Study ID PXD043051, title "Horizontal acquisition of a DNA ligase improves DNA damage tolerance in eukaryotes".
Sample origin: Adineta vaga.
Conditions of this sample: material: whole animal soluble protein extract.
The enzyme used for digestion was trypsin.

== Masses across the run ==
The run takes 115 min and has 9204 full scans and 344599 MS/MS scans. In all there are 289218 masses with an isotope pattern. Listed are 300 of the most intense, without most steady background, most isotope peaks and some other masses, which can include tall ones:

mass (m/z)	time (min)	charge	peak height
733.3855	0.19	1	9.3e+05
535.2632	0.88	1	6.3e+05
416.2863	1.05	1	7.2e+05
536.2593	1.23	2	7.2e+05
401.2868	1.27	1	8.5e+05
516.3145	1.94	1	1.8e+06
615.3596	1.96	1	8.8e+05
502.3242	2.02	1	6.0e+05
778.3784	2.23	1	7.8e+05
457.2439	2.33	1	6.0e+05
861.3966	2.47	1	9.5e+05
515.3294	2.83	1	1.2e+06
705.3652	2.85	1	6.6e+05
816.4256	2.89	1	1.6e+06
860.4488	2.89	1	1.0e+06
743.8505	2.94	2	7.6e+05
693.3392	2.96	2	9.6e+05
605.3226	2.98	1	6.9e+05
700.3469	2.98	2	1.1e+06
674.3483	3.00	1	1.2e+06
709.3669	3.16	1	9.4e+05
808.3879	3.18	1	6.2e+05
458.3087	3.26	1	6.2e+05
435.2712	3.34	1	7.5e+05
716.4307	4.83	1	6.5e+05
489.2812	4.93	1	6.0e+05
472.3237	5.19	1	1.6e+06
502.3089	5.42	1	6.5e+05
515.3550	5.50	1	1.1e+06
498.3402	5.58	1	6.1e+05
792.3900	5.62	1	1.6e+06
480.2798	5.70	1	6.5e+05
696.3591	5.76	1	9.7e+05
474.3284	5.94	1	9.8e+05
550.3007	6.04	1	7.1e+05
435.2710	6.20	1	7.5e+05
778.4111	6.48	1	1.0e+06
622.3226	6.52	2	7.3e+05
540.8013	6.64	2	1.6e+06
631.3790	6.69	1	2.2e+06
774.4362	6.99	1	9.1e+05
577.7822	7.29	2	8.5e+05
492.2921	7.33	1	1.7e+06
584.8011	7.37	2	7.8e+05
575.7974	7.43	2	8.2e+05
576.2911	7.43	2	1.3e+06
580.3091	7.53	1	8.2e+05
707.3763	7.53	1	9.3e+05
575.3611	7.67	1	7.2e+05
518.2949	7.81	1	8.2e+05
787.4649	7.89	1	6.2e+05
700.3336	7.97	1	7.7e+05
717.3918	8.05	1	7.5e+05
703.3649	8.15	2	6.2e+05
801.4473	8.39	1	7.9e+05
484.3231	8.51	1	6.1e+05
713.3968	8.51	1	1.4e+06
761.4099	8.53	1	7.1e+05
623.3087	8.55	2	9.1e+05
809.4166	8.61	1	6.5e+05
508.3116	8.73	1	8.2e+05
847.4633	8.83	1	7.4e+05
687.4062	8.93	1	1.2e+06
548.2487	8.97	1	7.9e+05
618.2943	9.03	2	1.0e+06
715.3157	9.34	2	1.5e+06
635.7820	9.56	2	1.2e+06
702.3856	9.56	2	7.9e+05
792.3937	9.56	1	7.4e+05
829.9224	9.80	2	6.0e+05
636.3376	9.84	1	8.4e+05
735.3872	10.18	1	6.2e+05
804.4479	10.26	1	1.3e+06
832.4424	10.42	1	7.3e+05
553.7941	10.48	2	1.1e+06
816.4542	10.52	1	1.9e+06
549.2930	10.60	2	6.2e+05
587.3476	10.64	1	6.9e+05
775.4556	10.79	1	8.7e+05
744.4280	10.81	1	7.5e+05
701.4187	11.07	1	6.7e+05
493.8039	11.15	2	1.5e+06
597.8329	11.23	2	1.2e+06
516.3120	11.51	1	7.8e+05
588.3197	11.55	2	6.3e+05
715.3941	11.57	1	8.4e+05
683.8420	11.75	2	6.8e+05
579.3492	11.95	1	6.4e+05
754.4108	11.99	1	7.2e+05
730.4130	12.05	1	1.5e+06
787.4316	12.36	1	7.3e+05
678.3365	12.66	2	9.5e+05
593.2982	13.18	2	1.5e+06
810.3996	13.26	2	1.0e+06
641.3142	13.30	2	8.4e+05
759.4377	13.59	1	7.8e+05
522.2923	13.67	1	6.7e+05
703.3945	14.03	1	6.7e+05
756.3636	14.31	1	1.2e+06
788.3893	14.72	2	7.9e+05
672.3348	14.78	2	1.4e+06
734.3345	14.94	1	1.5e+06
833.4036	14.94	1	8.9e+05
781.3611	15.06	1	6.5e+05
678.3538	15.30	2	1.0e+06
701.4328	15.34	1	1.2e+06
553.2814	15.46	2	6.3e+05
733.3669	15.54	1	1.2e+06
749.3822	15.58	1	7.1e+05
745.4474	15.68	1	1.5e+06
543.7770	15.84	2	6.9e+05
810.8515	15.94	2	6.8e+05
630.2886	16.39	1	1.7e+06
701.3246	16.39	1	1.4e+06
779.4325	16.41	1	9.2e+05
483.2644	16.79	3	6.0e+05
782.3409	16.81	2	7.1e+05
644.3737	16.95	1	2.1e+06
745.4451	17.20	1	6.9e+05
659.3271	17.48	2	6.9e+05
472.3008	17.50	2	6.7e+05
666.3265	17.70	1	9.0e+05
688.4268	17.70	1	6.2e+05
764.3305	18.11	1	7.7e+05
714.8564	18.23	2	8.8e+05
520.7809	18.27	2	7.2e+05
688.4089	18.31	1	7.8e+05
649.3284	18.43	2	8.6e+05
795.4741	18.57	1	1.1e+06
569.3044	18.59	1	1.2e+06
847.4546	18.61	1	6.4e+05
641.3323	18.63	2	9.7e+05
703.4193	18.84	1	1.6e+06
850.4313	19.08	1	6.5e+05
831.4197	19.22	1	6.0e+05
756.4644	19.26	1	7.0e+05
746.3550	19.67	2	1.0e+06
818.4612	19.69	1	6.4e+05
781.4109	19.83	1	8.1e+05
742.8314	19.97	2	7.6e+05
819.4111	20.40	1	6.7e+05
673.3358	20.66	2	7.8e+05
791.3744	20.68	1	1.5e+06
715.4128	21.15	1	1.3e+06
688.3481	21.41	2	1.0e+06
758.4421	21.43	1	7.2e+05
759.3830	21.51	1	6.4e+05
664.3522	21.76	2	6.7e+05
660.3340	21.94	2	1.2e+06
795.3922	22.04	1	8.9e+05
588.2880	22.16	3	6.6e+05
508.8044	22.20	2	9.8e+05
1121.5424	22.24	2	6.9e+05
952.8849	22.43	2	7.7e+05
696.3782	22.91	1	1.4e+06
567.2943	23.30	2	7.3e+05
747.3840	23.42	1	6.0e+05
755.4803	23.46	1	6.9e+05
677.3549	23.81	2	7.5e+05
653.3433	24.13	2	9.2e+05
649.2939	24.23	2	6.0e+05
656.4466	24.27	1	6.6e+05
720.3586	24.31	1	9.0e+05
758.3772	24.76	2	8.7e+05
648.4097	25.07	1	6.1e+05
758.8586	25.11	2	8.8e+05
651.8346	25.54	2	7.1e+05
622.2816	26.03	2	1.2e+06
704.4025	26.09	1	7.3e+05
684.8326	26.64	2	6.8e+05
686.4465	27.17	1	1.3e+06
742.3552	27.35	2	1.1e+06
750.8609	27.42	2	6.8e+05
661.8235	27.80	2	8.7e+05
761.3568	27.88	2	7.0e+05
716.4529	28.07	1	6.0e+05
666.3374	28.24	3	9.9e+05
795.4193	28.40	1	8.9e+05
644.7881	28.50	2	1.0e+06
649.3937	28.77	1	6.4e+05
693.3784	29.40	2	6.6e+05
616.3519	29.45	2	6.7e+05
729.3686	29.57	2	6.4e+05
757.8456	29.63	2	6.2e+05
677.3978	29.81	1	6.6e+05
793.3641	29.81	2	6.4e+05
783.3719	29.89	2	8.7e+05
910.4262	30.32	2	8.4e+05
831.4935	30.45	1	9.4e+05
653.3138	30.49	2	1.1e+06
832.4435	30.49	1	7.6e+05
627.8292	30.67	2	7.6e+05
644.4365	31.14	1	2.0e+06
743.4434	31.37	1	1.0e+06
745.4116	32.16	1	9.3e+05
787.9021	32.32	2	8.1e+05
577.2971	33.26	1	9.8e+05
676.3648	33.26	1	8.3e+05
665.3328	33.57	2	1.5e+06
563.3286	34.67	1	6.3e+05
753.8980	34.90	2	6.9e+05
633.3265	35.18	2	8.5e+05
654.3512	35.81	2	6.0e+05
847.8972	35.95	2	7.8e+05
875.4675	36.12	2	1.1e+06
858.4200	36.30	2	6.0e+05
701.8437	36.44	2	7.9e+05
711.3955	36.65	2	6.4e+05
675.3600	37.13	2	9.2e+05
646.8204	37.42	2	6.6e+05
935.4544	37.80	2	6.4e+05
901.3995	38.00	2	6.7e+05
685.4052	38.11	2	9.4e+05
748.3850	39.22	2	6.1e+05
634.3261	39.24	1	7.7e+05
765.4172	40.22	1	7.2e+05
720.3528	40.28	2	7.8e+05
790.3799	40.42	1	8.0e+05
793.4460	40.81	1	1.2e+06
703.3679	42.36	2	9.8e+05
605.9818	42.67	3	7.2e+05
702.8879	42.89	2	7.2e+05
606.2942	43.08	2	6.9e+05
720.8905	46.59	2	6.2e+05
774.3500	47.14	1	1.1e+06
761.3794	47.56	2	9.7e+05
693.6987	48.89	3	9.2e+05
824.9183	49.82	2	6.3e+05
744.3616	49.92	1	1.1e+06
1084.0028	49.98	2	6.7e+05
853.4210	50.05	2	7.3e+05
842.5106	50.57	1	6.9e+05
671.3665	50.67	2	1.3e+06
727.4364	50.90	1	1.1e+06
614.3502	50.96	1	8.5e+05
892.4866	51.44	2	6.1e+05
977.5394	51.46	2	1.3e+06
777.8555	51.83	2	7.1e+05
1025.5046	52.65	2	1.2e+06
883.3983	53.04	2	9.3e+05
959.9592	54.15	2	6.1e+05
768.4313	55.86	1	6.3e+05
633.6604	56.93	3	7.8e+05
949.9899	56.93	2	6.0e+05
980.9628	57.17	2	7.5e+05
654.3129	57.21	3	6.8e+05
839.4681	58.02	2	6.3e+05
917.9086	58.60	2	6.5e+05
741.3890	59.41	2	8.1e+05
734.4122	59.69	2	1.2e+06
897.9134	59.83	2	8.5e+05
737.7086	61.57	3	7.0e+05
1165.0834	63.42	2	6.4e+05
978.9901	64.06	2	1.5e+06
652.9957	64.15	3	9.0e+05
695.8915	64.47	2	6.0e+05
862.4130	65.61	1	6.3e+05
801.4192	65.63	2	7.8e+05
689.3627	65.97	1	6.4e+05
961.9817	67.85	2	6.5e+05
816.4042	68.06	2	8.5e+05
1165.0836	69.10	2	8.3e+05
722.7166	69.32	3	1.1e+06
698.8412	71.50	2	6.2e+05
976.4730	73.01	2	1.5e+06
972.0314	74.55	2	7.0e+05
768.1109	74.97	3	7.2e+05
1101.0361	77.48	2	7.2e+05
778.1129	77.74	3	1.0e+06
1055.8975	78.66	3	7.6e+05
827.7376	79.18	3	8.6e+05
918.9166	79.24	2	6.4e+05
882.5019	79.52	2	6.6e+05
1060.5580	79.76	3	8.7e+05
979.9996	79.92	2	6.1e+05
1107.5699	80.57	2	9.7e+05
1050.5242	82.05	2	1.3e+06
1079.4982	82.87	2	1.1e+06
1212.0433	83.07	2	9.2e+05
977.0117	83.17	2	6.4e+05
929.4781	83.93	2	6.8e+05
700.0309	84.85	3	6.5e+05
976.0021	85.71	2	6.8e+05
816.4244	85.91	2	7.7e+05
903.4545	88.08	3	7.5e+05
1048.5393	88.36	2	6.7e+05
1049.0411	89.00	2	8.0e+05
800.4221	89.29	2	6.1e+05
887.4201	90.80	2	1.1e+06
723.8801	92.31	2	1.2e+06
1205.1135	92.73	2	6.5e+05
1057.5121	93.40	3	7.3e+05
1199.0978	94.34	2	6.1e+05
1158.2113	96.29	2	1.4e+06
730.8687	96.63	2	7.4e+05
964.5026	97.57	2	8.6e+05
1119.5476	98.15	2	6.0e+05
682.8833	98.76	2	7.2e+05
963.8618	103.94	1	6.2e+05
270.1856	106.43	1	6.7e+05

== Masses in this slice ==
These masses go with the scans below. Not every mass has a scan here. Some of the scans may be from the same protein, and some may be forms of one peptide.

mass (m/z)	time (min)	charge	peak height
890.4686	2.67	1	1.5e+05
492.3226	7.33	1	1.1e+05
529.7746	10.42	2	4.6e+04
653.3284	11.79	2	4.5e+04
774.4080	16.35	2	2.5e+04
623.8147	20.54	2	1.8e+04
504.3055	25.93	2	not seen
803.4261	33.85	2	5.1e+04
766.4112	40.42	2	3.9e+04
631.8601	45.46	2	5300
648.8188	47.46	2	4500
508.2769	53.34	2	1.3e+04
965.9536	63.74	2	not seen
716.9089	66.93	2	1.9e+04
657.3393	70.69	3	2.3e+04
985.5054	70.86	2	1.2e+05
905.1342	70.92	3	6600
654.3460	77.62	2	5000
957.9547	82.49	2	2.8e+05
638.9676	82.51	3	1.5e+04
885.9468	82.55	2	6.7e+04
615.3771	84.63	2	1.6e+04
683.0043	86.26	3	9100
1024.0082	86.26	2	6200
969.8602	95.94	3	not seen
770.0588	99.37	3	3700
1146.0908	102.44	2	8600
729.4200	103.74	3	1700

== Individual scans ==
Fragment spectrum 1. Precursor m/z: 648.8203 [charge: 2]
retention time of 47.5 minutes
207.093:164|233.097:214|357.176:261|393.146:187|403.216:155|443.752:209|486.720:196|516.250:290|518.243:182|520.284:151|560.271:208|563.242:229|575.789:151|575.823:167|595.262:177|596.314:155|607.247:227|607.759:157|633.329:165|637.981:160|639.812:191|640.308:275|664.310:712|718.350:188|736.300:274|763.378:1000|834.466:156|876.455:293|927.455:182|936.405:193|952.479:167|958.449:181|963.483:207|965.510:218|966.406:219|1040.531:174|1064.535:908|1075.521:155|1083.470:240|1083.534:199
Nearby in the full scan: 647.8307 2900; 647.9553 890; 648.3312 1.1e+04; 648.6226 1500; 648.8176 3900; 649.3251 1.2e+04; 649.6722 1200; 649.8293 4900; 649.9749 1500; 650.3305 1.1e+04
Leading candidate: TMTSLVC[Carbamidomethyl]LSER
Confidence: probable
Competing matches: none
Peak annotations: 233.097 is b2; 516.250 is b5-H2O; 633.329 is b6; 639.812 is precursor-H2O²⁺; 640.308 is precursor-NH3²⁺; 664.310 is y5; 763.378 is y6; 876.455 is y7; 963.483 is y8; 1064.535 is y9

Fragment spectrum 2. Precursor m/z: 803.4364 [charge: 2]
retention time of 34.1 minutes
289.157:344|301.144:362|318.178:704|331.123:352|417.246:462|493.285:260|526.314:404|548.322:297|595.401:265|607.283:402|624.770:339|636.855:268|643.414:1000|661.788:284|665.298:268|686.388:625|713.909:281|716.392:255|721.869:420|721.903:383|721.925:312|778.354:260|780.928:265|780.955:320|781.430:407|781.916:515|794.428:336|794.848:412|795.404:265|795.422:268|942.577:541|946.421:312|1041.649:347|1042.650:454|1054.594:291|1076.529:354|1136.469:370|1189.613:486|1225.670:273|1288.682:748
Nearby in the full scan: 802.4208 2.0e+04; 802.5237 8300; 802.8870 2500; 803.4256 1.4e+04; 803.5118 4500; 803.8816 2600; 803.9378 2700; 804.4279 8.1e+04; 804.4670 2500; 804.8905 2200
Leading candidate: YASENVNK[Carbamidomethyl]LLVGNK
Confidence: likely
Competing matches: none
Peak annotations: 318.178 is y3; 331.123 is SEN internal; 417.246 is y4; 643.414 is y6; 686.388 is y12²⁺; 721.869 is b13-NH3²⁺; 721.903 is y13²⁺; 794.428 is precursor-H2O²⁺; 942.577 is y8; 946.421 is b8-NH3; 1041.649 is y9; 1076.529 is b9; 1189.613 is b10; 1288.682 is b11

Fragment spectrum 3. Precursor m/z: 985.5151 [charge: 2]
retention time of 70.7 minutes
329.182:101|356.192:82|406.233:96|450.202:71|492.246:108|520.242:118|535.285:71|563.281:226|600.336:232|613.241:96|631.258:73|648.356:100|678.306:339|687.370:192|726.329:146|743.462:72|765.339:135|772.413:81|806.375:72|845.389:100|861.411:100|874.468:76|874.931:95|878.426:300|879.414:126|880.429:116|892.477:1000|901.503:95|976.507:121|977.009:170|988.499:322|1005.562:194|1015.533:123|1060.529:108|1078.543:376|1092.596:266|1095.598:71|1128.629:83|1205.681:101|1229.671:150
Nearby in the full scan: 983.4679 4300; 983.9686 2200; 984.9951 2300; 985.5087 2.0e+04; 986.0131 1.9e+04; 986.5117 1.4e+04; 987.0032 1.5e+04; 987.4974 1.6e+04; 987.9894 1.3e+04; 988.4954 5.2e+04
Leading candidate: AKEYADSLSIPFLETSAK
Confidence: confident
Competing matches: none
Peak annotations: 329.182 is b3; 406.233 is y4; 492.246 is b4; 535.285 is a5; 563.281 is b5; 648.356 is y6; 678.306 is b6; 765.339 is b7; 874.468 is y8-H2O; 878.426 is b8; 892.477 is y8; 976.507 is precursor-H2O²⁺; 977.009 is precursor-H2O²⁺ isotope; 1005.562 is y9; 1060.529 is b10-H2O; 1078.543 is b10; 1092.596 is y10; 1205.681 is y11

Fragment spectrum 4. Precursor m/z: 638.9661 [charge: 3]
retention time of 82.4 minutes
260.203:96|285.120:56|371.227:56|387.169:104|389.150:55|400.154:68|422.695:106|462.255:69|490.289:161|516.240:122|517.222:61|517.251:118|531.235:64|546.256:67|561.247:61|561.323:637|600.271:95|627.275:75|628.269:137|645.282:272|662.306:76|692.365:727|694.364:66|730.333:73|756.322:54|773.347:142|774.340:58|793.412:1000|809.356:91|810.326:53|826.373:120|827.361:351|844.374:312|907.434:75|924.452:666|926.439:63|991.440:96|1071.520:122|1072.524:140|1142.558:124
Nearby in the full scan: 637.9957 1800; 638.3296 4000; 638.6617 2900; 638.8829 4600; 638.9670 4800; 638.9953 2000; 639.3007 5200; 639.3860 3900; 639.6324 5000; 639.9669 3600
Leading candidate: NSTNVEQAFMTMATEIK
Confidence: confident
Competing matches: none
Peak annotations: 285.120 is b3-H2O; 371.227 is y3-H2O; 490.289 is y4; 516.240 is b5; 561.323 is y5; 627.275 is b6-H2O; 645.282 is b6; 692.365 is y6; 756.322 is b7-NH3; 773.347 is b7; 793.412 is y7; 826.373 is b8-H2O; 827.361 is b8-NH3; 844.374 is b8; 907.434 is y8-NH3; 924.452 is y8; 991.440 is b9; 1071.520 is y9; 1072.524 is y9 isotope; 1142.558 is y10

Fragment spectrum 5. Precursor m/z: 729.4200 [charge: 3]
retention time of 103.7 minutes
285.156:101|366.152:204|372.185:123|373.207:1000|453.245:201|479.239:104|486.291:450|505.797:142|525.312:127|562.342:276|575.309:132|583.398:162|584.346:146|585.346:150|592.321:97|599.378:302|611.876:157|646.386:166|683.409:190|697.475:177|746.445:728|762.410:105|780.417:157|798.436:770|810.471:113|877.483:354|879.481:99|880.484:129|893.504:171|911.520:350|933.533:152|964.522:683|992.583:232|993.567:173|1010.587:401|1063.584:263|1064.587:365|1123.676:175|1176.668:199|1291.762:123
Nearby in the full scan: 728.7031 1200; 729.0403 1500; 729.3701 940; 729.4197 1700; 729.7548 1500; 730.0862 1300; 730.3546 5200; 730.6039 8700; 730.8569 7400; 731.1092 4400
Leading candidate: LSIGNVVDLVLVSMFLLPEK
Confidence: confident
Competing matches: none
Peak annotations: 285.156 is IGN internal; 366.152 is SMF internal; 372.185 is SIGN internal; 373.207 is y3; 486.291 is y4; 584.346 is b6; 599.378 is y5; 683.409 is b7; 746.445 is y6; 780.417 is b8-H2O; 798.436 is b8; 877.483 is y7; 893.504 is b9-H2O; 911.520 is b9; 964.522 is y8; 992.583 is b10-H2O; 993.567 is y18²⁺; 1010.587 is b10; 1063.584 is y9; 1123.676 is b11; 1176.668 is y10; 1291.762 is b13-H2O

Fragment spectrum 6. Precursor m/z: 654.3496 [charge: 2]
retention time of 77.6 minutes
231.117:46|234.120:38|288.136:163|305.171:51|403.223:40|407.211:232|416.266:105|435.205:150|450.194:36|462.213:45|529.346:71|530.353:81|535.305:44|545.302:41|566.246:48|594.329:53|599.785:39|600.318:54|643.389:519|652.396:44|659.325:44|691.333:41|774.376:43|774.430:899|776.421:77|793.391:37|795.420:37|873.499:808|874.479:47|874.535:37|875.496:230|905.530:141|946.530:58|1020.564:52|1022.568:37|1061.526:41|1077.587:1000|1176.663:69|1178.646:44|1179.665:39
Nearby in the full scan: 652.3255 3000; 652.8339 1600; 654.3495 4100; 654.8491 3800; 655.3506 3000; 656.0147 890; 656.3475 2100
Leading candidate: MVGFVMNILQR
Confidence: confident
Competing matches: none
Peak annotations: 231.117 is b2; 288.136 is b3; 407.211 is a4; 416.266 is y3; 435.205 is b4; 529.346 is y4; 643.389 is y5; 774.430 is y6; 873.499 is y7; 1020.564 is y8; 1077.587 is y9; 1176.663 is y10

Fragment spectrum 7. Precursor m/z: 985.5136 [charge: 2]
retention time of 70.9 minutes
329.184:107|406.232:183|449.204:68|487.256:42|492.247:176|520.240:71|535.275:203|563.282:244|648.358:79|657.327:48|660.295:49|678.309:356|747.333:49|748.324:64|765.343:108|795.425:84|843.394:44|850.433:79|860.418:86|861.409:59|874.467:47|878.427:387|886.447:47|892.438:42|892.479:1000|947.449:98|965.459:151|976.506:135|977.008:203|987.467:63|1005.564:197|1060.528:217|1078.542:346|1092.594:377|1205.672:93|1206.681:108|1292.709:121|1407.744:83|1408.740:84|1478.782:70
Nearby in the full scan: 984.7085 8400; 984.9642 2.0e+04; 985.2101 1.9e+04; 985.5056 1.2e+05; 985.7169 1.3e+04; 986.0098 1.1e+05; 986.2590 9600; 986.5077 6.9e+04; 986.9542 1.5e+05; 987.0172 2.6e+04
The same precursor as scan 3 and at about the same time. Recurring here: that scan's b8, b10, y4, y6, y8, y9, y10 and y11.
Leading candidate: AKEYADSLSIPFLETSAK
Confidence: confident
Competing matches: none
Peak annotations: 329.184 is b3; 406.232 is y4; 487.256 is PFLE internal; 492.247 is b4; 535.275 is y5; 563.282 is b5; 648.358 is y6; 660.295 is b6-H2O; 678.309 is b6; 747.333 is b7-H2O; 765.343 is b7; 795.425 is y7; 850.433 is a8; 860.418 is b8-H2O; 874.467 is y8-H2O; 878.427 is b8; 892.479 is y8; 947.449 is b9-H2O; 965.459 is b9; 976.506 is precursor-H2O²⁺; 977.008 is precursor-H2O²⁺ isotope; 1005.564 is y9; 1060.528 is b10-H2O; 1078.542 is b10; 1092.594 is y10; 1205.672 is y11; 1206.681 is y11 isotope; 1292.709 is y12; 1407.744 is y13; 1408.740 is y13 isotope; 1478.782 is y14

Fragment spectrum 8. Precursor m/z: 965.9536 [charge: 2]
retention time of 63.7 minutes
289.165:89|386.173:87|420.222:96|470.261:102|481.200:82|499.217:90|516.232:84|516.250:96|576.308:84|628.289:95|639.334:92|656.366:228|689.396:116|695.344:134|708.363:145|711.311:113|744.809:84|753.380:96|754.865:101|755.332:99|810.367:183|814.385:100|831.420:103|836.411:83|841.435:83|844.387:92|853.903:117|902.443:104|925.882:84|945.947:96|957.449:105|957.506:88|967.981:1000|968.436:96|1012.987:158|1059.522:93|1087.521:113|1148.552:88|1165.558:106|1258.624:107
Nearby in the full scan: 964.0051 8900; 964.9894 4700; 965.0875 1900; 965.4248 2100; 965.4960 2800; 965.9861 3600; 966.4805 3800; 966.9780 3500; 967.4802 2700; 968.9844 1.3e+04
Relative to scan 4, this peptide measures about 16.02 Da heavier. Recurring here: that scan's b5 and b8. Moved by the same mass: scan 4's y9 to 1087.521.
Leading candidate: NSTNVEQAFMTM[Oxidation]ATEIK
Confidence: possible
Competing matches: NSTNVEQAFM[Oxidation]TMATEIK [unlikely]
The peaks do not settle the modification site.
Peak annotations, taking the likeliest candidate: 499.217 is b5-NH3; 516.250 is b5; 708.363 is y6; 755.332 is b7-H2O; 844.387 is b8; 957.449 is precursor-NH3²⁺; 1087.521 is y9

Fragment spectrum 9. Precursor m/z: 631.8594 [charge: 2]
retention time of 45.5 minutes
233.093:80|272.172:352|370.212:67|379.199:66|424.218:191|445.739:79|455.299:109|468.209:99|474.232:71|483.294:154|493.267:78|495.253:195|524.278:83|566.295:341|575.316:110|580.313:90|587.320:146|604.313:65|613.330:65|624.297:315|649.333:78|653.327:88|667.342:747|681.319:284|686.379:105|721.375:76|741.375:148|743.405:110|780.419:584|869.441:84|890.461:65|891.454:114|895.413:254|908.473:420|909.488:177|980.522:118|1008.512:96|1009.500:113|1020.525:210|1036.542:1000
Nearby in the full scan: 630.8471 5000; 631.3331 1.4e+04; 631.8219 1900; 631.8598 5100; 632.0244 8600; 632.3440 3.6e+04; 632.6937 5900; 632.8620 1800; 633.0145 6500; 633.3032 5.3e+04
Leading candidate: LLGAQLTAAGYGK
Confidence: confident
Competing matches: none
Peak annotations: 424.218 is y4; 445.739 is y9-H2O²⁺; 455.299 is a5; 483.294 is b5; 495.253 is y5; 566.295 is y6; 575.316 is y12²⁺; 649.333 is y7-H2O; 667.342 is y7; 780.419 is y8; 890.461 is y9-H2O; 891.454 is y9-NH3; 908.473 is y9; 1036.542 is y11

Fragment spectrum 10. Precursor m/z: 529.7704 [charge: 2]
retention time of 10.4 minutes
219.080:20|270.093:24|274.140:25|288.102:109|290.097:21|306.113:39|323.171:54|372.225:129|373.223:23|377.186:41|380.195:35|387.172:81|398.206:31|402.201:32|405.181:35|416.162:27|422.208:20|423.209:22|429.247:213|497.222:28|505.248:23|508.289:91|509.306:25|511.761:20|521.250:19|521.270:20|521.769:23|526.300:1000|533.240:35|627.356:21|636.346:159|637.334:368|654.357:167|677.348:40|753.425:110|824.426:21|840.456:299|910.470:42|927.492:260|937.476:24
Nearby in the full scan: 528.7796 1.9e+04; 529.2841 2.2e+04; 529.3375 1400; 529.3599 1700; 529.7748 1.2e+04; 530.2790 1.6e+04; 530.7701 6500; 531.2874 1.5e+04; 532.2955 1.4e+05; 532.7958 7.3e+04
Leading candidate: MSSVQPGPAGK
Confidence: confident
Competing matches: none
Peak annotations: 219.080 is b2; 274.140 is SSV internal; 288.102 is b3-H2O; 306.113 is b3; 323.171 is PGPA internal; 372.225 is y4; 377.186 is a4; 380.195 is QPGP internal; 387.172 is b4-H2O; 402.201 is SSVQ internal; 405.181 is b4; 429.247 is y5; 505.248 is a5; 526.300 is y6; 533.240 is b5; 637.334 is y7-NH3; 654.357 is y7; 753.425 is y8; 840.456 is y9; 910.470 is y10-NH3; 927.492 is y10

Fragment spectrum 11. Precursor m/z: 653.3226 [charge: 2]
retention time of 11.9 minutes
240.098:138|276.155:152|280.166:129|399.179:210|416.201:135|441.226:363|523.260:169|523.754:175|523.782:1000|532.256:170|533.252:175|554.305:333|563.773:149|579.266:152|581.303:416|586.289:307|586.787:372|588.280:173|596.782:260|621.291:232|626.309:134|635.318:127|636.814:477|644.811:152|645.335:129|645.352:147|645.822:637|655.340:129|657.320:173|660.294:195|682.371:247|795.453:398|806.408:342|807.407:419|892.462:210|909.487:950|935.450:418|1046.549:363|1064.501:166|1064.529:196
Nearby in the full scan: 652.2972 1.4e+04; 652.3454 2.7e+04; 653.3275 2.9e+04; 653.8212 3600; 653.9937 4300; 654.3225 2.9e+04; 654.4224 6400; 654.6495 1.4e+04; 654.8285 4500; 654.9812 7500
Leading candidate: LEQEGKDVMEK
Confidence: confident
Competing matches: none
Peak annotations: 276.155 is y2; 441.226 is b8-H2O²⁺; 532.256 is y9²⁺; 596.782 is y10²⁺; 621.291 is y5; 644.811 is precursor-NH3²⁺; 806.408 is y7; 935.450 is y8

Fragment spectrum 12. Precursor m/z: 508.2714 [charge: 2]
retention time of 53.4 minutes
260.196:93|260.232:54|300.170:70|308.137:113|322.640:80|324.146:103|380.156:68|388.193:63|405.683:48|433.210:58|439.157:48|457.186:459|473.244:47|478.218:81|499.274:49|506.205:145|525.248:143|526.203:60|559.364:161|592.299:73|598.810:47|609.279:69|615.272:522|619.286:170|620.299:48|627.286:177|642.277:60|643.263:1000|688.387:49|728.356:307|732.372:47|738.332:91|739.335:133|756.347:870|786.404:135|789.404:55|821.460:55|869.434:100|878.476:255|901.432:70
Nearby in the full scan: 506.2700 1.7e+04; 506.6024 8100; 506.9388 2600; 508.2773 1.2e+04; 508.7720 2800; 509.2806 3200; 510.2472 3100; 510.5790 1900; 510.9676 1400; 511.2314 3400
Leading candidate: HGFDWLIK
Confidence: confident
Competing matches: none
Peak annotations: 260.196 is y2; 300.170 is WL internal; 324.146 is b3-H2O; 457.186 is b4; 499.274 is precursor-H2O²⁺; 506.205 is GFDW internal; 559.364 is y4; 615.272 is a5; 643.263 is b5; 728.356 is a6; 738.332 is b6-H2O; 756.347 is b6; 821.460 is y6; 869.434 is b7; 878.476 is y7

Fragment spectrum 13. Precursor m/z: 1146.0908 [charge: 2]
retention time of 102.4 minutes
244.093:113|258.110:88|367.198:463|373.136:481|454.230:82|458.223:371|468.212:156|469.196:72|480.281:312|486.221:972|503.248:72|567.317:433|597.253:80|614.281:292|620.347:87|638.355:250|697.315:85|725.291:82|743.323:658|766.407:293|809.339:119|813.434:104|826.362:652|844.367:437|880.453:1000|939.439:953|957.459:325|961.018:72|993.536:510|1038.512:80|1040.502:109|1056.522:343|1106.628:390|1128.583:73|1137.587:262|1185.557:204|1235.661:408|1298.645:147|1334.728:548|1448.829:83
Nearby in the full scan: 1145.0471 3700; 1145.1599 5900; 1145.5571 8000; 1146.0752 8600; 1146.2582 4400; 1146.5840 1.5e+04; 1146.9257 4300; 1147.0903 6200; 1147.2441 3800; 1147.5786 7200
Leading candidate: [Acetyl]-SENIQETIVELINQASLYGK
Confidence: confident
Competing matches: none
Peak annotations: 244.093 is EN internal; 258.110 is QE internal; 367.198 is y3; 373.136 is b3; 458.223 is a4; 468.212 is b4-H2O; 469.196 is b4-NH3; 480.281 is y4; 486.221 is b4; 567.317 is y5; 597.253 is b5-NH3; 614.281 is b5; 620.347 is y6-H2O; 638.355 is y6; 743.323 is b6; 766.407 is y7; 826.362 is b7-H2O; 844.367 is b7; 880.453 is y8; 939.439 is b8-H2O; 957.459 is b8; 993.536 is y9; 1038.512 is b9-H2O; 1056.522 is b9; 1106.628 is y10; 1137.587 is precursor-NH3²⁺; 1185.557 is b10; 1235.661 is y11; 1298.645 is b11; 1334.728 is y12

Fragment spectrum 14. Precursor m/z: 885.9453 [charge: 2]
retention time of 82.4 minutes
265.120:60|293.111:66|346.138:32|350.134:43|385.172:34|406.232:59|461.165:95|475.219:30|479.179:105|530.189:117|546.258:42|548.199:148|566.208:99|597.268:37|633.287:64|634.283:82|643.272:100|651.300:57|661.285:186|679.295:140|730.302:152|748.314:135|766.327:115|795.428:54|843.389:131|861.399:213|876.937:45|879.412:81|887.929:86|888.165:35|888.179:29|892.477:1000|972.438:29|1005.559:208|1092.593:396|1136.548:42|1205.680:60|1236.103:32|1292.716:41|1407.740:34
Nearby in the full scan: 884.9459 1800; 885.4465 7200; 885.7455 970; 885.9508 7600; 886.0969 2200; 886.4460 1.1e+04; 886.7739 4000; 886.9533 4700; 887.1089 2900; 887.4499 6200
Compared with scan 7, this peptide measures about 199.14 Da lighter. Recurring here: that scan's y4, y7, y8, y9, y10, y11, y12 and y13. Shifted by that mass: that scan's b4 to 293.111 (b2 here), b6 to 479.179 (b4 here), b7 to 566.208 (b5 here), b8 to 679.295 (b6 here), b9 to 766.327 (b7 here).
Leading candidate: EYADSLSIPFLETSAK
Confidence: confident
Competing matches: none
Peak annotations: 265.120 is a2; 293.111 is b2; 346.138 is b3-H2O; 350.134 is YAD internal; 406.232 is y4; 461.165 is b4-H2O; 479.179 is b4; 548.199 is b5-H2O; 566.208 is b5; 651.300 is a6; 661.285 is b6-H2O; 679.295 is b6; 748.314 is b7-H2O; 766.327 is b7; 795.428 is y7; 861.399 is b8-H2O; 876.937 is precursor-H2O²⁺; 879.412 is b8; 892.477 is y8; 1005.559 is y9; 1092.593 is y10; 1205.680 is y11; 1292.716 is y12; 1407.740 is y13

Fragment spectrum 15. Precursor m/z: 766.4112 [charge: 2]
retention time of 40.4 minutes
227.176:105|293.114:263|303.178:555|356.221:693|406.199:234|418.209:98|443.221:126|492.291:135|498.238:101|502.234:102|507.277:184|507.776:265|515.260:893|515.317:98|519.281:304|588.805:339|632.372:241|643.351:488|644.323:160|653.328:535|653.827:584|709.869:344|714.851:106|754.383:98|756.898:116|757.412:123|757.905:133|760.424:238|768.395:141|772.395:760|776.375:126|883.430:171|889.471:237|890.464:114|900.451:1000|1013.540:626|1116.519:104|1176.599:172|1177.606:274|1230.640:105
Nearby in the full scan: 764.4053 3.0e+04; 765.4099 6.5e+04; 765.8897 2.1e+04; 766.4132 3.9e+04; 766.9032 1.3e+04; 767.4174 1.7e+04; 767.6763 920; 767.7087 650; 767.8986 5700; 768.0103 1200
Leading candidate: LLEYLQEKPDQR
Confidence: confident
Competing matches: none
Peak annotations: 227.176 is b2; 293.114 is EY internal; 303.178 is y2; 356.221 is b3; 406.199 is LEY internal; 418.209 is y3; 498.238 is y4-NH3; 507.277 is y8²⁺; 515.260 is y4; 519.281 is b4; 588.805 is y9²⁺; 632.372 is b5; 643.351 is y5; 644.323 is y10-H2O²⁺; 653.328 is y10²⁺; 653.827 is y10²⁺ isotope; 709.869 is y11²⁺; 754.383 is y6-H2O; 757.412 is precursor-H2O²⁺; 757.905 is precursor-NH3²⁺; 760.424 is b6; 772.395 is y6; 883.430 is y7-NH3; 889.471 is b7; 900.451 is y7; 1013.540 is y8; 1176.599 is y9

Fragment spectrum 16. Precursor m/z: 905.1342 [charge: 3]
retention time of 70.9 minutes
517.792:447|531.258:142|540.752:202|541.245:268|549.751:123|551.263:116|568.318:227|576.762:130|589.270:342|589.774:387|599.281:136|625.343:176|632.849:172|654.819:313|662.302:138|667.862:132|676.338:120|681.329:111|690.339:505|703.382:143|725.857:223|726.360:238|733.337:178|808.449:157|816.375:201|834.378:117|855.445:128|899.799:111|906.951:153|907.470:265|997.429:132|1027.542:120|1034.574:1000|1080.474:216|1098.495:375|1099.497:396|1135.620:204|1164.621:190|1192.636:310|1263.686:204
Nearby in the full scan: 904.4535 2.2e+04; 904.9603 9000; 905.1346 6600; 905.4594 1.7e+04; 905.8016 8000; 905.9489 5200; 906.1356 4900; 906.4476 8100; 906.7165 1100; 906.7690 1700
Leading candidate: MPASFQATYTPIAAAGTPAQIEHLAR
Confidence: likely
Competing matches: PMASFQATYTPIAAAGTPAQIEHLAR [unlikely]
Two adjacent residues could be the other way round.
Peak annotations, taking the likeliest candidate: 517.792 is y9²⁺; 531.258 is PASFQ internal; 568.318 is y10²⁺; 625.343 is y5; 662.302 is b6; 667.862 is y13²⁺; 676.338 is PAQIEH internal; 703.382 is y14²⁺; 733.337 is b7; 808.449 is y16²⁺; 816.375 is b8-H2O; 834.378 is b8; 997.429 is b9; 1034.574 is y9; 1080.474 is b10-H2O; 1098.495 is b10; 1099.497 is b10 isotope; 1135.620 is y10; 1192.636 is y11; 1263.686 is y12

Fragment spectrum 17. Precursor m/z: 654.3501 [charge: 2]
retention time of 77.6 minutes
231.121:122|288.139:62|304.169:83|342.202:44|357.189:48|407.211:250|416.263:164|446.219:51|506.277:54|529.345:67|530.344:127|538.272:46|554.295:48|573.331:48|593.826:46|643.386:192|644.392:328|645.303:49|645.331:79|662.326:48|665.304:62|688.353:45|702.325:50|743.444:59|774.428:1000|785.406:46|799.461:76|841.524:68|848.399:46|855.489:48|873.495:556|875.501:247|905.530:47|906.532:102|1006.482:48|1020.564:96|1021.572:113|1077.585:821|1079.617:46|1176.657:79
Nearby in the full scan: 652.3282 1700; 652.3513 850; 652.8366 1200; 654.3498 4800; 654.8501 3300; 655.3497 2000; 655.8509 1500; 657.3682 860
Same precursor as scan 6 and at about the same time. The peaks in common include scan 6's y3, y4, y5, y6, y7, y8, y9 and y10.
Leading candidate: MVGFVMNILQR
Confidence: confident
Competing matches: none
Peak annotations: 288.139 is b3; 416.263 is y3; 529.345 is y4; 643.386 is y5; 774.428 is y6; 873.495 is y7; 1020.564 is y8; 1021.572 is y8 isotope; 1077.585 is y9; 1176.657 is y10

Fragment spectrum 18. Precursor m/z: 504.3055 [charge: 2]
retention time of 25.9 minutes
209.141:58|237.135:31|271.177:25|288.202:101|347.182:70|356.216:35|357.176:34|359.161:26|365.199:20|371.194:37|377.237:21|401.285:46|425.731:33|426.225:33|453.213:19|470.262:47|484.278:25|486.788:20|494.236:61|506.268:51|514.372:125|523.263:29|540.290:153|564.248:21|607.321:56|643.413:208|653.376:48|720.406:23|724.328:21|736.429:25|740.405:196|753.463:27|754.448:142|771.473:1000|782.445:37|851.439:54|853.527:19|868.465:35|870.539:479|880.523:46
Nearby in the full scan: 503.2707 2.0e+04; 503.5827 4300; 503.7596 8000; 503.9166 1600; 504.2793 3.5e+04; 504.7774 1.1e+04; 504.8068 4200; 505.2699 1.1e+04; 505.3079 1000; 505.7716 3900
Leading candidate: HVQELILR
Confidence: confident
Competing matches: none
Peak annotations: 209.141 is a2; 237.135 is b2; 271.177 is y2-NH3; 288.202 is y2; 347.182 is b3-H2O; 356.216 is ELI internal; 357.176 is VQE internal; 371.194 is QEL internal; 377.237 is y6-H2O²⁺; 401.285 is y3; 470.262 is VQEL internal; 484.278 is QELI internal; 494.236 is b4; 514.372 is y4; 607.321 is b5; 643.413 is y5; 720.406 is b6; 753.463 is y6-H2O; 754.448 is y6-NH3; 771.473 is y6; 870.539 is y7

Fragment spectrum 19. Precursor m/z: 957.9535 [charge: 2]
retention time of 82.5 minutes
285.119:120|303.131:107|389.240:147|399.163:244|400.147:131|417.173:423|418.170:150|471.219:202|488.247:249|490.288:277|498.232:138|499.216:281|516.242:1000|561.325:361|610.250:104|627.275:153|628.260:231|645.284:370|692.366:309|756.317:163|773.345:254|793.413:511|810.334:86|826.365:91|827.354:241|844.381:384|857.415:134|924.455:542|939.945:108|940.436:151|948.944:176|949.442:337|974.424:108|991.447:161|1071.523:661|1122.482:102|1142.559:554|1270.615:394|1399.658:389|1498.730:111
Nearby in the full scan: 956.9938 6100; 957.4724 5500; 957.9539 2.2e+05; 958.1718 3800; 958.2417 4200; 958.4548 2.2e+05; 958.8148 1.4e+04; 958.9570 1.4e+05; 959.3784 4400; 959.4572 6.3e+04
Same neutral mass as scan 4, in a different charge state and at about the same time. Shared peaks include scan 4's b9, y4, y5, y6, y7, y8, y9 and y10.
Leading candidate: NSTNVEQAFMTMATEIK
Confidence: confident
Competing matches: none
Peak annotations: 285.119 is b3-H2O; 303.131 is b3; 389.240 is y3; 399.163 is b4-H2O; 400.147 is b4-NH3; 417.173 is b4; 471.219 is NVEQ internal; 488.247 is a5; 490.288 is y4; 498.232 is b5-H2O; 499.216 is b5-NH3; 516.242 is b5; 561.325 is y5; 627.275 is b6-H2O; 628.260 is b6-NH3; 645.284 is b6; 692.366 is y6; 756.317 is b7-NH3; 773.345 is b7; 793.413 is y7; 826.365 is b8-H2O; 827.354 is b8-NH3; 844.381 is b8; 857.415 is y15²⁺; 924.455 is y8; 948.944 is precursor-H2O²⁺; 949.442 is precursor-NH3²⁺; 974.424 is b9-NH3; 991.447 is b9; 1071.523 is y9; 1122.482 is b10; 1142.559 is y10; 1270.615 is y11; 1399.658 is y12; 1498.730 is y13

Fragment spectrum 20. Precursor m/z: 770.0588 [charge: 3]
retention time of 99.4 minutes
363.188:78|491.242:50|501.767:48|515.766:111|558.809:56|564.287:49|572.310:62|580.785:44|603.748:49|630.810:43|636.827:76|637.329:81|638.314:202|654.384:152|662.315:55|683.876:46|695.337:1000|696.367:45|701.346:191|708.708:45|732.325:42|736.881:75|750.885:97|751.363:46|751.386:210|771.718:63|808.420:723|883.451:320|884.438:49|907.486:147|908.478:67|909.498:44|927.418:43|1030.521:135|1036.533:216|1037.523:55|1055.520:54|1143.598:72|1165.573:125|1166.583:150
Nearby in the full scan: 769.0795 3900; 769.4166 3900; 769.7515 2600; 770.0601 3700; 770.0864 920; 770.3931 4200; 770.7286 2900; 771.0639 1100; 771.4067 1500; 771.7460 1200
Leading candidate: unknown

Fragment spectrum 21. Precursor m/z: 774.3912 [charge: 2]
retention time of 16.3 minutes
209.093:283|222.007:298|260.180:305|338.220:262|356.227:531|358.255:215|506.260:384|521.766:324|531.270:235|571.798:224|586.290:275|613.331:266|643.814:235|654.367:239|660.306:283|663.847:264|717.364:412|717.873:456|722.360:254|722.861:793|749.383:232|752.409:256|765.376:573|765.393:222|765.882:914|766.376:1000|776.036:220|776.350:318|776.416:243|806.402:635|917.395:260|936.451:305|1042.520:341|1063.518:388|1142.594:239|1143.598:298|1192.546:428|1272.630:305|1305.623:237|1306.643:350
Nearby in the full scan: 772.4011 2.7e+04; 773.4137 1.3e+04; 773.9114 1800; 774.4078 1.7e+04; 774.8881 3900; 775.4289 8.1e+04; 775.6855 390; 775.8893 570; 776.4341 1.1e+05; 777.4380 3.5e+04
Leading candidate: NKLEQEGKDVMEK
Confidence: confident
Competing matches: none
Peak annotations: 338.220 is b3-H2O; 356.227 is b3; 506.260 is y4; 521.766 is b9²⁺; 613.331 is b5; 717.364 is y12²⁺; 749.383 is y6; 765.393 is precursor-H2O²⁺; 765.882 is precursor-NH3²⁺; 806.402 is y7; 1042.520 is b9; 1063.518 is y9; 1192.546 is y10; 1272.630 is b11; 1305.623 is y11

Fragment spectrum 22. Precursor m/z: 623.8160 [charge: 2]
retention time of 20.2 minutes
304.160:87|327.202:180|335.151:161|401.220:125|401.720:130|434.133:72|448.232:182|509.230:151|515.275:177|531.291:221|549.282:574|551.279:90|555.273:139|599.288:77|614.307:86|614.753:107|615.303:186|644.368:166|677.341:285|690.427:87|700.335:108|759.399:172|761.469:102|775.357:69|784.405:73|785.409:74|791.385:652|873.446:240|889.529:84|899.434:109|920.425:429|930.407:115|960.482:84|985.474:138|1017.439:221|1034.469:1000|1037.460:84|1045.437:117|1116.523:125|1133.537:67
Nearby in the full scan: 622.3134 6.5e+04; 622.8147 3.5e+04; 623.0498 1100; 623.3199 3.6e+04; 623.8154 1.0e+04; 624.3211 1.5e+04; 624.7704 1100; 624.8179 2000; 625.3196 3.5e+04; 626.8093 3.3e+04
Leading candidate: LVNENQTLC[Carbamidomethyl]R
Confidence: confident
Competing matches: none
Peak annotations: 327.202 is b3; 335.151 is y2; 448.232 is y3; 509.230 is y8-NH3²⁺; 549.282 is y4; 615.303 is precursor-NH3²⁺; 677.341 is y5; 791.385 is y6; 920.425 is y7; 1017.439 is y8-NH3; 1034.469 is y8; 1133.537 is y9

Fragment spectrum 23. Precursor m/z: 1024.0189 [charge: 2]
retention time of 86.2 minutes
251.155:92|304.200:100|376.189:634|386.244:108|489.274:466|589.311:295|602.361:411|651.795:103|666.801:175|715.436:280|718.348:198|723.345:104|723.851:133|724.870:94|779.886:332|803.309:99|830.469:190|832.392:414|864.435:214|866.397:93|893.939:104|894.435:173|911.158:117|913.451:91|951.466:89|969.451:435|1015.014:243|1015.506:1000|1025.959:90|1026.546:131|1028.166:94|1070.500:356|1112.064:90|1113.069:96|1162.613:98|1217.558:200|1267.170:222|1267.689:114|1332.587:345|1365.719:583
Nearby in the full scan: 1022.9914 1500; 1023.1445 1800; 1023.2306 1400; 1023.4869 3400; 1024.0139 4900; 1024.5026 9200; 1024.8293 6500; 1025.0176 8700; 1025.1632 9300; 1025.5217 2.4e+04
Leading candidate: FLDILLDFTHNENNSVR
Confidence: confident
Competing matches: none
Peak annotations: 376.189 is b3; 489.274 is b4; 589.311 is y5; 602.361 is b5; 666.801 is y11²⁺; 715.436 is b6; 718.348 is y6; 723.345 is y12²⁺; 723.851 is y12²⁺ isotope; 779.886 is y13²⁺; 830.469 is b7; 832.392 is y7; 893.939 is y15²⁺; 894.435 is y15²⁺ isotope; 969.451 is y8; 1015.014 is precursor-H2O²⁺; 1015.506 is precursor-NH3²⁺; 1070.500 is y9; 1217.558 is y10; 1332.587 is y11

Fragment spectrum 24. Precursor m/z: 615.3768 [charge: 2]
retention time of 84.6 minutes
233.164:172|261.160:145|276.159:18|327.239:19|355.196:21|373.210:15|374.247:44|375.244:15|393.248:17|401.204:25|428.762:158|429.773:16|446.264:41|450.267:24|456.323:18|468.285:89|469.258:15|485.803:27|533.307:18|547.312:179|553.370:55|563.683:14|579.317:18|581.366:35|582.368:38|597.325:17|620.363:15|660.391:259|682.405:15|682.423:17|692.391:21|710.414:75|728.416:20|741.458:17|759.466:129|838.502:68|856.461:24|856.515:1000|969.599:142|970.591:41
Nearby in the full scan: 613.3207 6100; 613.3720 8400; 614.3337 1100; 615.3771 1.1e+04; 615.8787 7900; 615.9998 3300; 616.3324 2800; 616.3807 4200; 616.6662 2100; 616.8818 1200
Leading candidate: FLIPVLTGLEK
Confidence: confident
Competing matches: none
Peak annotations: 233.164 is a2; 261.160 is b2; 276.159 is y2; 374.247 is b3; 401.204 is TGLE internal; 428.762 is y8²⁺; 446.264 is y4; 468.285 is PVLTG internal; 547.312 is y5; 581.366 is PVLTGL internal; 660.391 is y6; 741.458 is y7-H2O; 759.466 is y7; 838.502 is y8-H2O; 856.515 is y8; 969.599 is y9

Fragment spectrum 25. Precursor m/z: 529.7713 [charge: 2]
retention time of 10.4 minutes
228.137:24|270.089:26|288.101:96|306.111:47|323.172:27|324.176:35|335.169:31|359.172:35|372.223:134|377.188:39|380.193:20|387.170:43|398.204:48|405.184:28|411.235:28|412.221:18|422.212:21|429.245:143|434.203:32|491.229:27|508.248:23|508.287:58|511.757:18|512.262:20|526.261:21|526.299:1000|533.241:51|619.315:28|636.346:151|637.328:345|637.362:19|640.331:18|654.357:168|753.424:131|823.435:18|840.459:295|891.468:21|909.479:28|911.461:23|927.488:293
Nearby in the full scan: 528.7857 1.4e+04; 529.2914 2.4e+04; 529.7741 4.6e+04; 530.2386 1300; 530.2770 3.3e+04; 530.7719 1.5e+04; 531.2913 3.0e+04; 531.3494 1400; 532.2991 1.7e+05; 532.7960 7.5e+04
Same precursor as scan 10 and at about the same time. Shared peaks include that scan's b5, y4, y5, y6, y7, y8, y9 and y10.
Leading candidate: MSSVQPGPAGK
Confidence: confident
Competing matches: none
Peak annotations: 288.101 is b3-H2O; 306.111 is b3; 323.172 is PGPA internal; 372.223 is y4; 377.188 is a4; 380.193 is QPGP internal; 387.170 is b4-H2O; 405.184 is b4; 412.221 is y5-NH3; 429.245 is y5; 526.299 is y6; 533.241 is b5; 637.328 is y7-NH3; 654.357 is y7; 753.424 is y8; 823.435 is y9-NH3; 840.459 is y9; 909.479 is y10-H2O; 927.488 is y10

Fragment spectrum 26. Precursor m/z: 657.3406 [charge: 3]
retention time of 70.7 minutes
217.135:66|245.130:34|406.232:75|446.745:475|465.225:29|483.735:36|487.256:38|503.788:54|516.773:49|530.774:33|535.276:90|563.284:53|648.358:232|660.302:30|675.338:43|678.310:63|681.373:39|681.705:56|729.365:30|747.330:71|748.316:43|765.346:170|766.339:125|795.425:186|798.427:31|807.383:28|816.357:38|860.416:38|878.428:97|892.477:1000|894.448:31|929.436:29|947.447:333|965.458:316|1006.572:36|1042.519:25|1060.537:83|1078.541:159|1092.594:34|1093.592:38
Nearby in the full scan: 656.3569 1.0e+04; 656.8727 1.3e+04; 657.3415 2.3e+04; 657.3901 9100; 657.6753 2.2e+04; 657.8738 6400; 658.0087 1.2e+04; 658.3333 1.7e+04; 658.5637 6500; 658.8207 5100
The same neutral mass as scan 7, in a different charge state and at about the same time. Recurring here: that scan's b9, b10, y4, y5, y6, y7, y8 and y10.
Leading candidate: AKEYADSLSIPFLETSAK
Confidence: confident
Competing matches: none
Peak annotations: 217.135 is PF-CO internal; 245.130 is PF internal; 406.232 is y4; 446.745 is y8²⁺; 487.256 is PFLE internal; 530.774 is b10-H2O²⁺; 535.276 is y5; 563.284 is b5; 648.358 is y6; 660.302 is b6-H2O; 675.338 is PFLETS internal; 678.310 is b6; 747.330 is b7-H2O; 748.316 is b7-NH3; 765.346 is b7; 795.425 is y7; 860.416 is b8-H2O; 878.428 is b8; 892.477 is y8; 947.447 is b9-H2O; 965.458 is b9; 1060.537 is b10-H2O; 1078.541 is b10; 1092.594 is y10; 1093.592 is y10 isotope

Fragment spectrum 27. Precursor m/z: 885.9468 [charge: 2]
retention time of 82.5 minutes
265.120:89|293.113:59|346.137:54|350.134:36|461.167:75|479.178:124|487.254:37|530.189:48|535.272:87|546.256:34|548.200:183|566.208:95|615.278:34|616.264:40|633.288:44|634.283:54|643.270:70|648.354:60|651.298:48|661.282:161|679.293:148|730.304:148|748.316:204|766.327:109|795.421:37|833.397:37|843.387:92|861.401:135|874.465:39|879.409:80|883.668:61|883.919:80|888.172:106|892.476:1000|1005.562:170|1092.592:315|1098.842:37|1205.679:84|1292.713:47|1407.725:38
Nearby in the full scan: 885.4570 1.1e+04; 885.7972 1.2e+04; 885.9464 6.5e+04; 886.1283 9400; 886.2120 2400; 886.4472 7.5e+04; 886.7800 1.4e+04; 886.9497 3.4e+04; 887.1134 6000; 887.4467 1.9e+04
Same precursor as scan 14 and at about the same time. Recurring here: that scan's b8, y7, y8, y9, y10, y11, y12 and y13.
Leading candidate: EYADSLSIPFLETSAK
Confidence: confident
Competing matches: none
Peak annotations: 265.120 is a2; 293.113 is b2; 346.137 is b3-H2O; 350.134 is YAD internal; 461.167 is b4-H2O; 479.178 is b4; 487.254 is PFLE internal; 535.272 is y5; 548.200 is b5-H2O; 566.208 is b5; 648.354 is y6; 651.298 is a6; 661.282 is b6-H2O; 679.293 is b6; 748.316 is b7-H2O; 766.327 is b7; 795.421 is y7; 861.401 is b8-H2O; 874.465 is y8-H2O; 879.409 is b8; 892.476 is y8; 1005.562 is y9; 1092.592 is y10; 1205.679 is y11; 1292.713 is y12; 1407.725 is y13

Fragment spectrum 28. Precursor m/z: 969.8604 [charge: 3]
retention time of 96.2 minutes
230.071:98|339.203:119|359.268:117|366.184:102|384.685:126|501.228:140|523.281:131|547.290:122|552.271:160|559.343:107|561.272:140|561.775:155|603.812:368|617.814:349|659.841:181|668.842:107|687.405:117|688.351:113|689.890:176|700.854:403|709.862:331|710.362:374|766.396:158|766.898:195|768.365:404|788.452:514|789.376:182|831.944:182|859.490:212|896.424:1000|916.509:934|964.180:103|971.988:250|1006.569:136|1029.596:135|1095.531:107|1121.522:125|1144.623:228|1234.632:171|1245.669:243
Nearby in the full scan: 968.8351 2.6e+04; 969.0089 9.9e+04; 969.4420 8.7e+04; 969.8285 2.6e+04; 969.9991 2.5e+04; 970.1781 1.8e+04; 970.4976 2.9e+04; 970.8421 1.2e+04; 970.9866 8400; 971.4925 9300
Leading candidate: HPASLDFQPQITTLLTDLGATQAEVLK
Confidence: confident
Competing matches: none
Peak annotations: 339.203 is PQI internal; 359.268 is y3; 384.685 is b7²⁺; 552.271 is b10-H2O²⁺; 559.343 is y5; 561.272 is b10²⁺; 561.775 is b10²⁺ isotope; 617.814 is b11²⁺; 687.405 is y6; 709.862 is b13-H2O²⁺; 710.362 is b13-H2O²⁺ isotope; 766.396 is b14-H2O²⁺; 766.898 is b14-NH3²⁺; 768.365 is b7; 788.452 is y7; 831.944 is b15²⁺; 859.490 is y8; 896.424 is b8; 916.509 is y9; 964.180 is precursor-NH3³⁺; 1006.569 is y19²⁺; 1029.596 is y10; 1121.522 is b10; 1144.623 is y11; 1234.632 is b11; 1245.669 is y12

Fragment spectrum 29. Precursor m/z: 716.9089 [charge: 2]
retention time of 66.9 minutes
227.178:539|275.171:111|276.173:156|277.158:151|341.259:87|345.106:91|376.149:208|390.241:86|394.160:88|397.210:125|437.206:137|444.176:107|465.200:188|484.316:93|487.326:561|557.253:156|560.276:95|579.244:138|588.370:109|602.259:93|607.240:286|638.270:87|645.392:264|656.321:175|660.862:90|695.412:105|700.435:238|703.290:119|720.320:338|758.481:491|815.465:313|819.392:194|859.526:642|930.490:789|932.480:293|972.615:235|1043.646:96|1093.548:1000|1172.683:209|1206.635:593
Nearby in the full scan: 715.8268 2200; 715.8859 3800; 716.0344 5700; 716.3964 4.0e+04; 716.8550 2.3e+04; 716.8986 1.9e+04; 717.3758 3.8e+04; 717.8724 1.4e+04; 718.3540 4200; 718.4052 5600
Leading candidate: LLLYDDNVLVQK
Confidence: confident
Competing matches: none
Peak annotations: 227.178 is b2; 275.171 is y2; 345.106 is DDN internal; 390.241 is LLY internal; 487.326 is y4; 700.435 is y6; 815.465 is y7; 930.490 is y8; 1093.548 is y9; 1206.635 is y10

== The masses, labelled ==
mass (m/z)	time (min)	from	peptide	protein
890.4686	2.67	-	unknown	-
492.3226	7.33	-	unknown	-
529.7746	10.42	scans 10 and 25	MSSVQPGPAGK	Uncharacterized protein (A0A813SIH6)
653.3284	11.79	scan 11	LEQEGKDVMEK	Symplekin (A0A814PPG7)
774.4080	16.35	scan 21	NKLEQEGKDVMEK	Symplekin (A0A814PPG7)
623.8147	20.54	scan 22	LVNENQTLC[Carbamidomethyl]R	ADP-ribosylation factor-like protein 13B (A0A814FM97)
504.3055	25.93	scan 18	HVQELILR	Symplekin (A0A814PPG7)
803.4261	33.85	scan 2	YASENVNK[Carbamidomethyl]LLVGNK (uncertain)	Uncharacterized protein (A0A813SIH6), if the peptide is right
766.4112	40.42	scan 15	LLEYLQEKPDQR	Symplekin (A0A814PPG7)
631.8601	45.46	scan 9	LLGAQLTAAGYGK	Symplekin (A0A814PPG7)
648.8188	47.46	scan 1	TMTSLVC[Carbamidomethyl]LSER	Symplekin (A0A814PPG7)
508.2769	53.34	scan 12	HGFDWLIK	ADP-ribosylation factor-like protein 13B (A0A814FM97)
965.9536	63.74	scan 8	NSTNVEQAFMTM[Oxidation]ATEIK (uncertain)	Uncharacterized protein (A0A813SIH6), if the peptide is right
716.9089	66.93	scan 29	LLLYDDNVLVQK	a variant or close relative of Symplekin (A0A814PPG7)
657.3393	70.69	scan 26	AKEYADSLSIPFLETSAK	Uncharacterized protein (A0A813SIH6)
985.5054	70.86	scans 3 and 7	AKEYADSLSIPFLETSAK	Uncharacterized protein (A0A813SIH6)
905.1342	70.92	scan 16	MPASFQATYTPIAAAGTPAQIEHLAR (uncertain)	a variant or close relative of Symplekin (A0A814PPG7), if the peptide is right
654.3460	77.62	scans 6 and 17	MVGFVMNILQR	Symplekin (A0A814PPG7)
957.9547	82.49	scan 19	NSTNVEQAFMTMATEIK	Uncharacterized protein (A0A813SIH6)
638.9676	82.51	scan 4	NSTNVEQAFMTMATEIK	Uncharacterized protein (A0A813SIH6)
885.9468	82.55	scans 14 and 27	EYADSLSIPFLETSAK	Uncharacterized protein (A0A813SIH6)
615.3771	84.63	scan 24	FLIPVLTGLEK	Symplekin (A0A814PPG7)
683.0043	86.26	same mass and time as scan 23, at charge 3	FLDILLDFTHNENNSVR	Symplekin (A0A814PPG7)
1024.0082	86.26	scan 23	FLDILLDFTHNENNSVR	Symplekin (A0A814PPG7)
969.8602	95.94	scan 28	HPASLDFQPQITTLLTDLGATQAEVLK	Symplekin (A0A814PPG7)
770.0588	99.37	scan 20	unknown	-
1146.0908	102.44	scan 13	[Acetyl]-SENIQETIVELINQASLYGK	Symplekin (A0A814PPG7)
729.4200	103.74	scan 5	LSIGNVVDLVLVSMFLLPEK	a variant or close relative of Symplekin (A0A814PPG7)

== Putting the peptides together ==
- Scans 1, 5, 6, 9, 11, 13, 15, 17, 18, 21, 23, 24, 28 and 29: 13 peptides of Symplekin (XAT740_LOCUS18748, A0A814PPG7, Adineta ricciae) or of its close relatives. Scan 16 may belong here too.
- Scans 3, 4, 7, 10, 14, 19, 25, 26 and 27: 4 peptides of Uncharacterized protein (EDS130_LOCUS4544, A0A813SIH6, Adineta ricciae). These scans cover residues 136-170 and 173-183 of its 204 residues. Scans 2 and 8 may belong here too.
- Scans 12 and 22: 2 peptides of ADP-ribosylation factor-like protein 13B (EDS130_LOCUS9433, A0A814FM97, Adineta ricciae). These scans cover residues 146-155 and 179-186 of its 535 residues.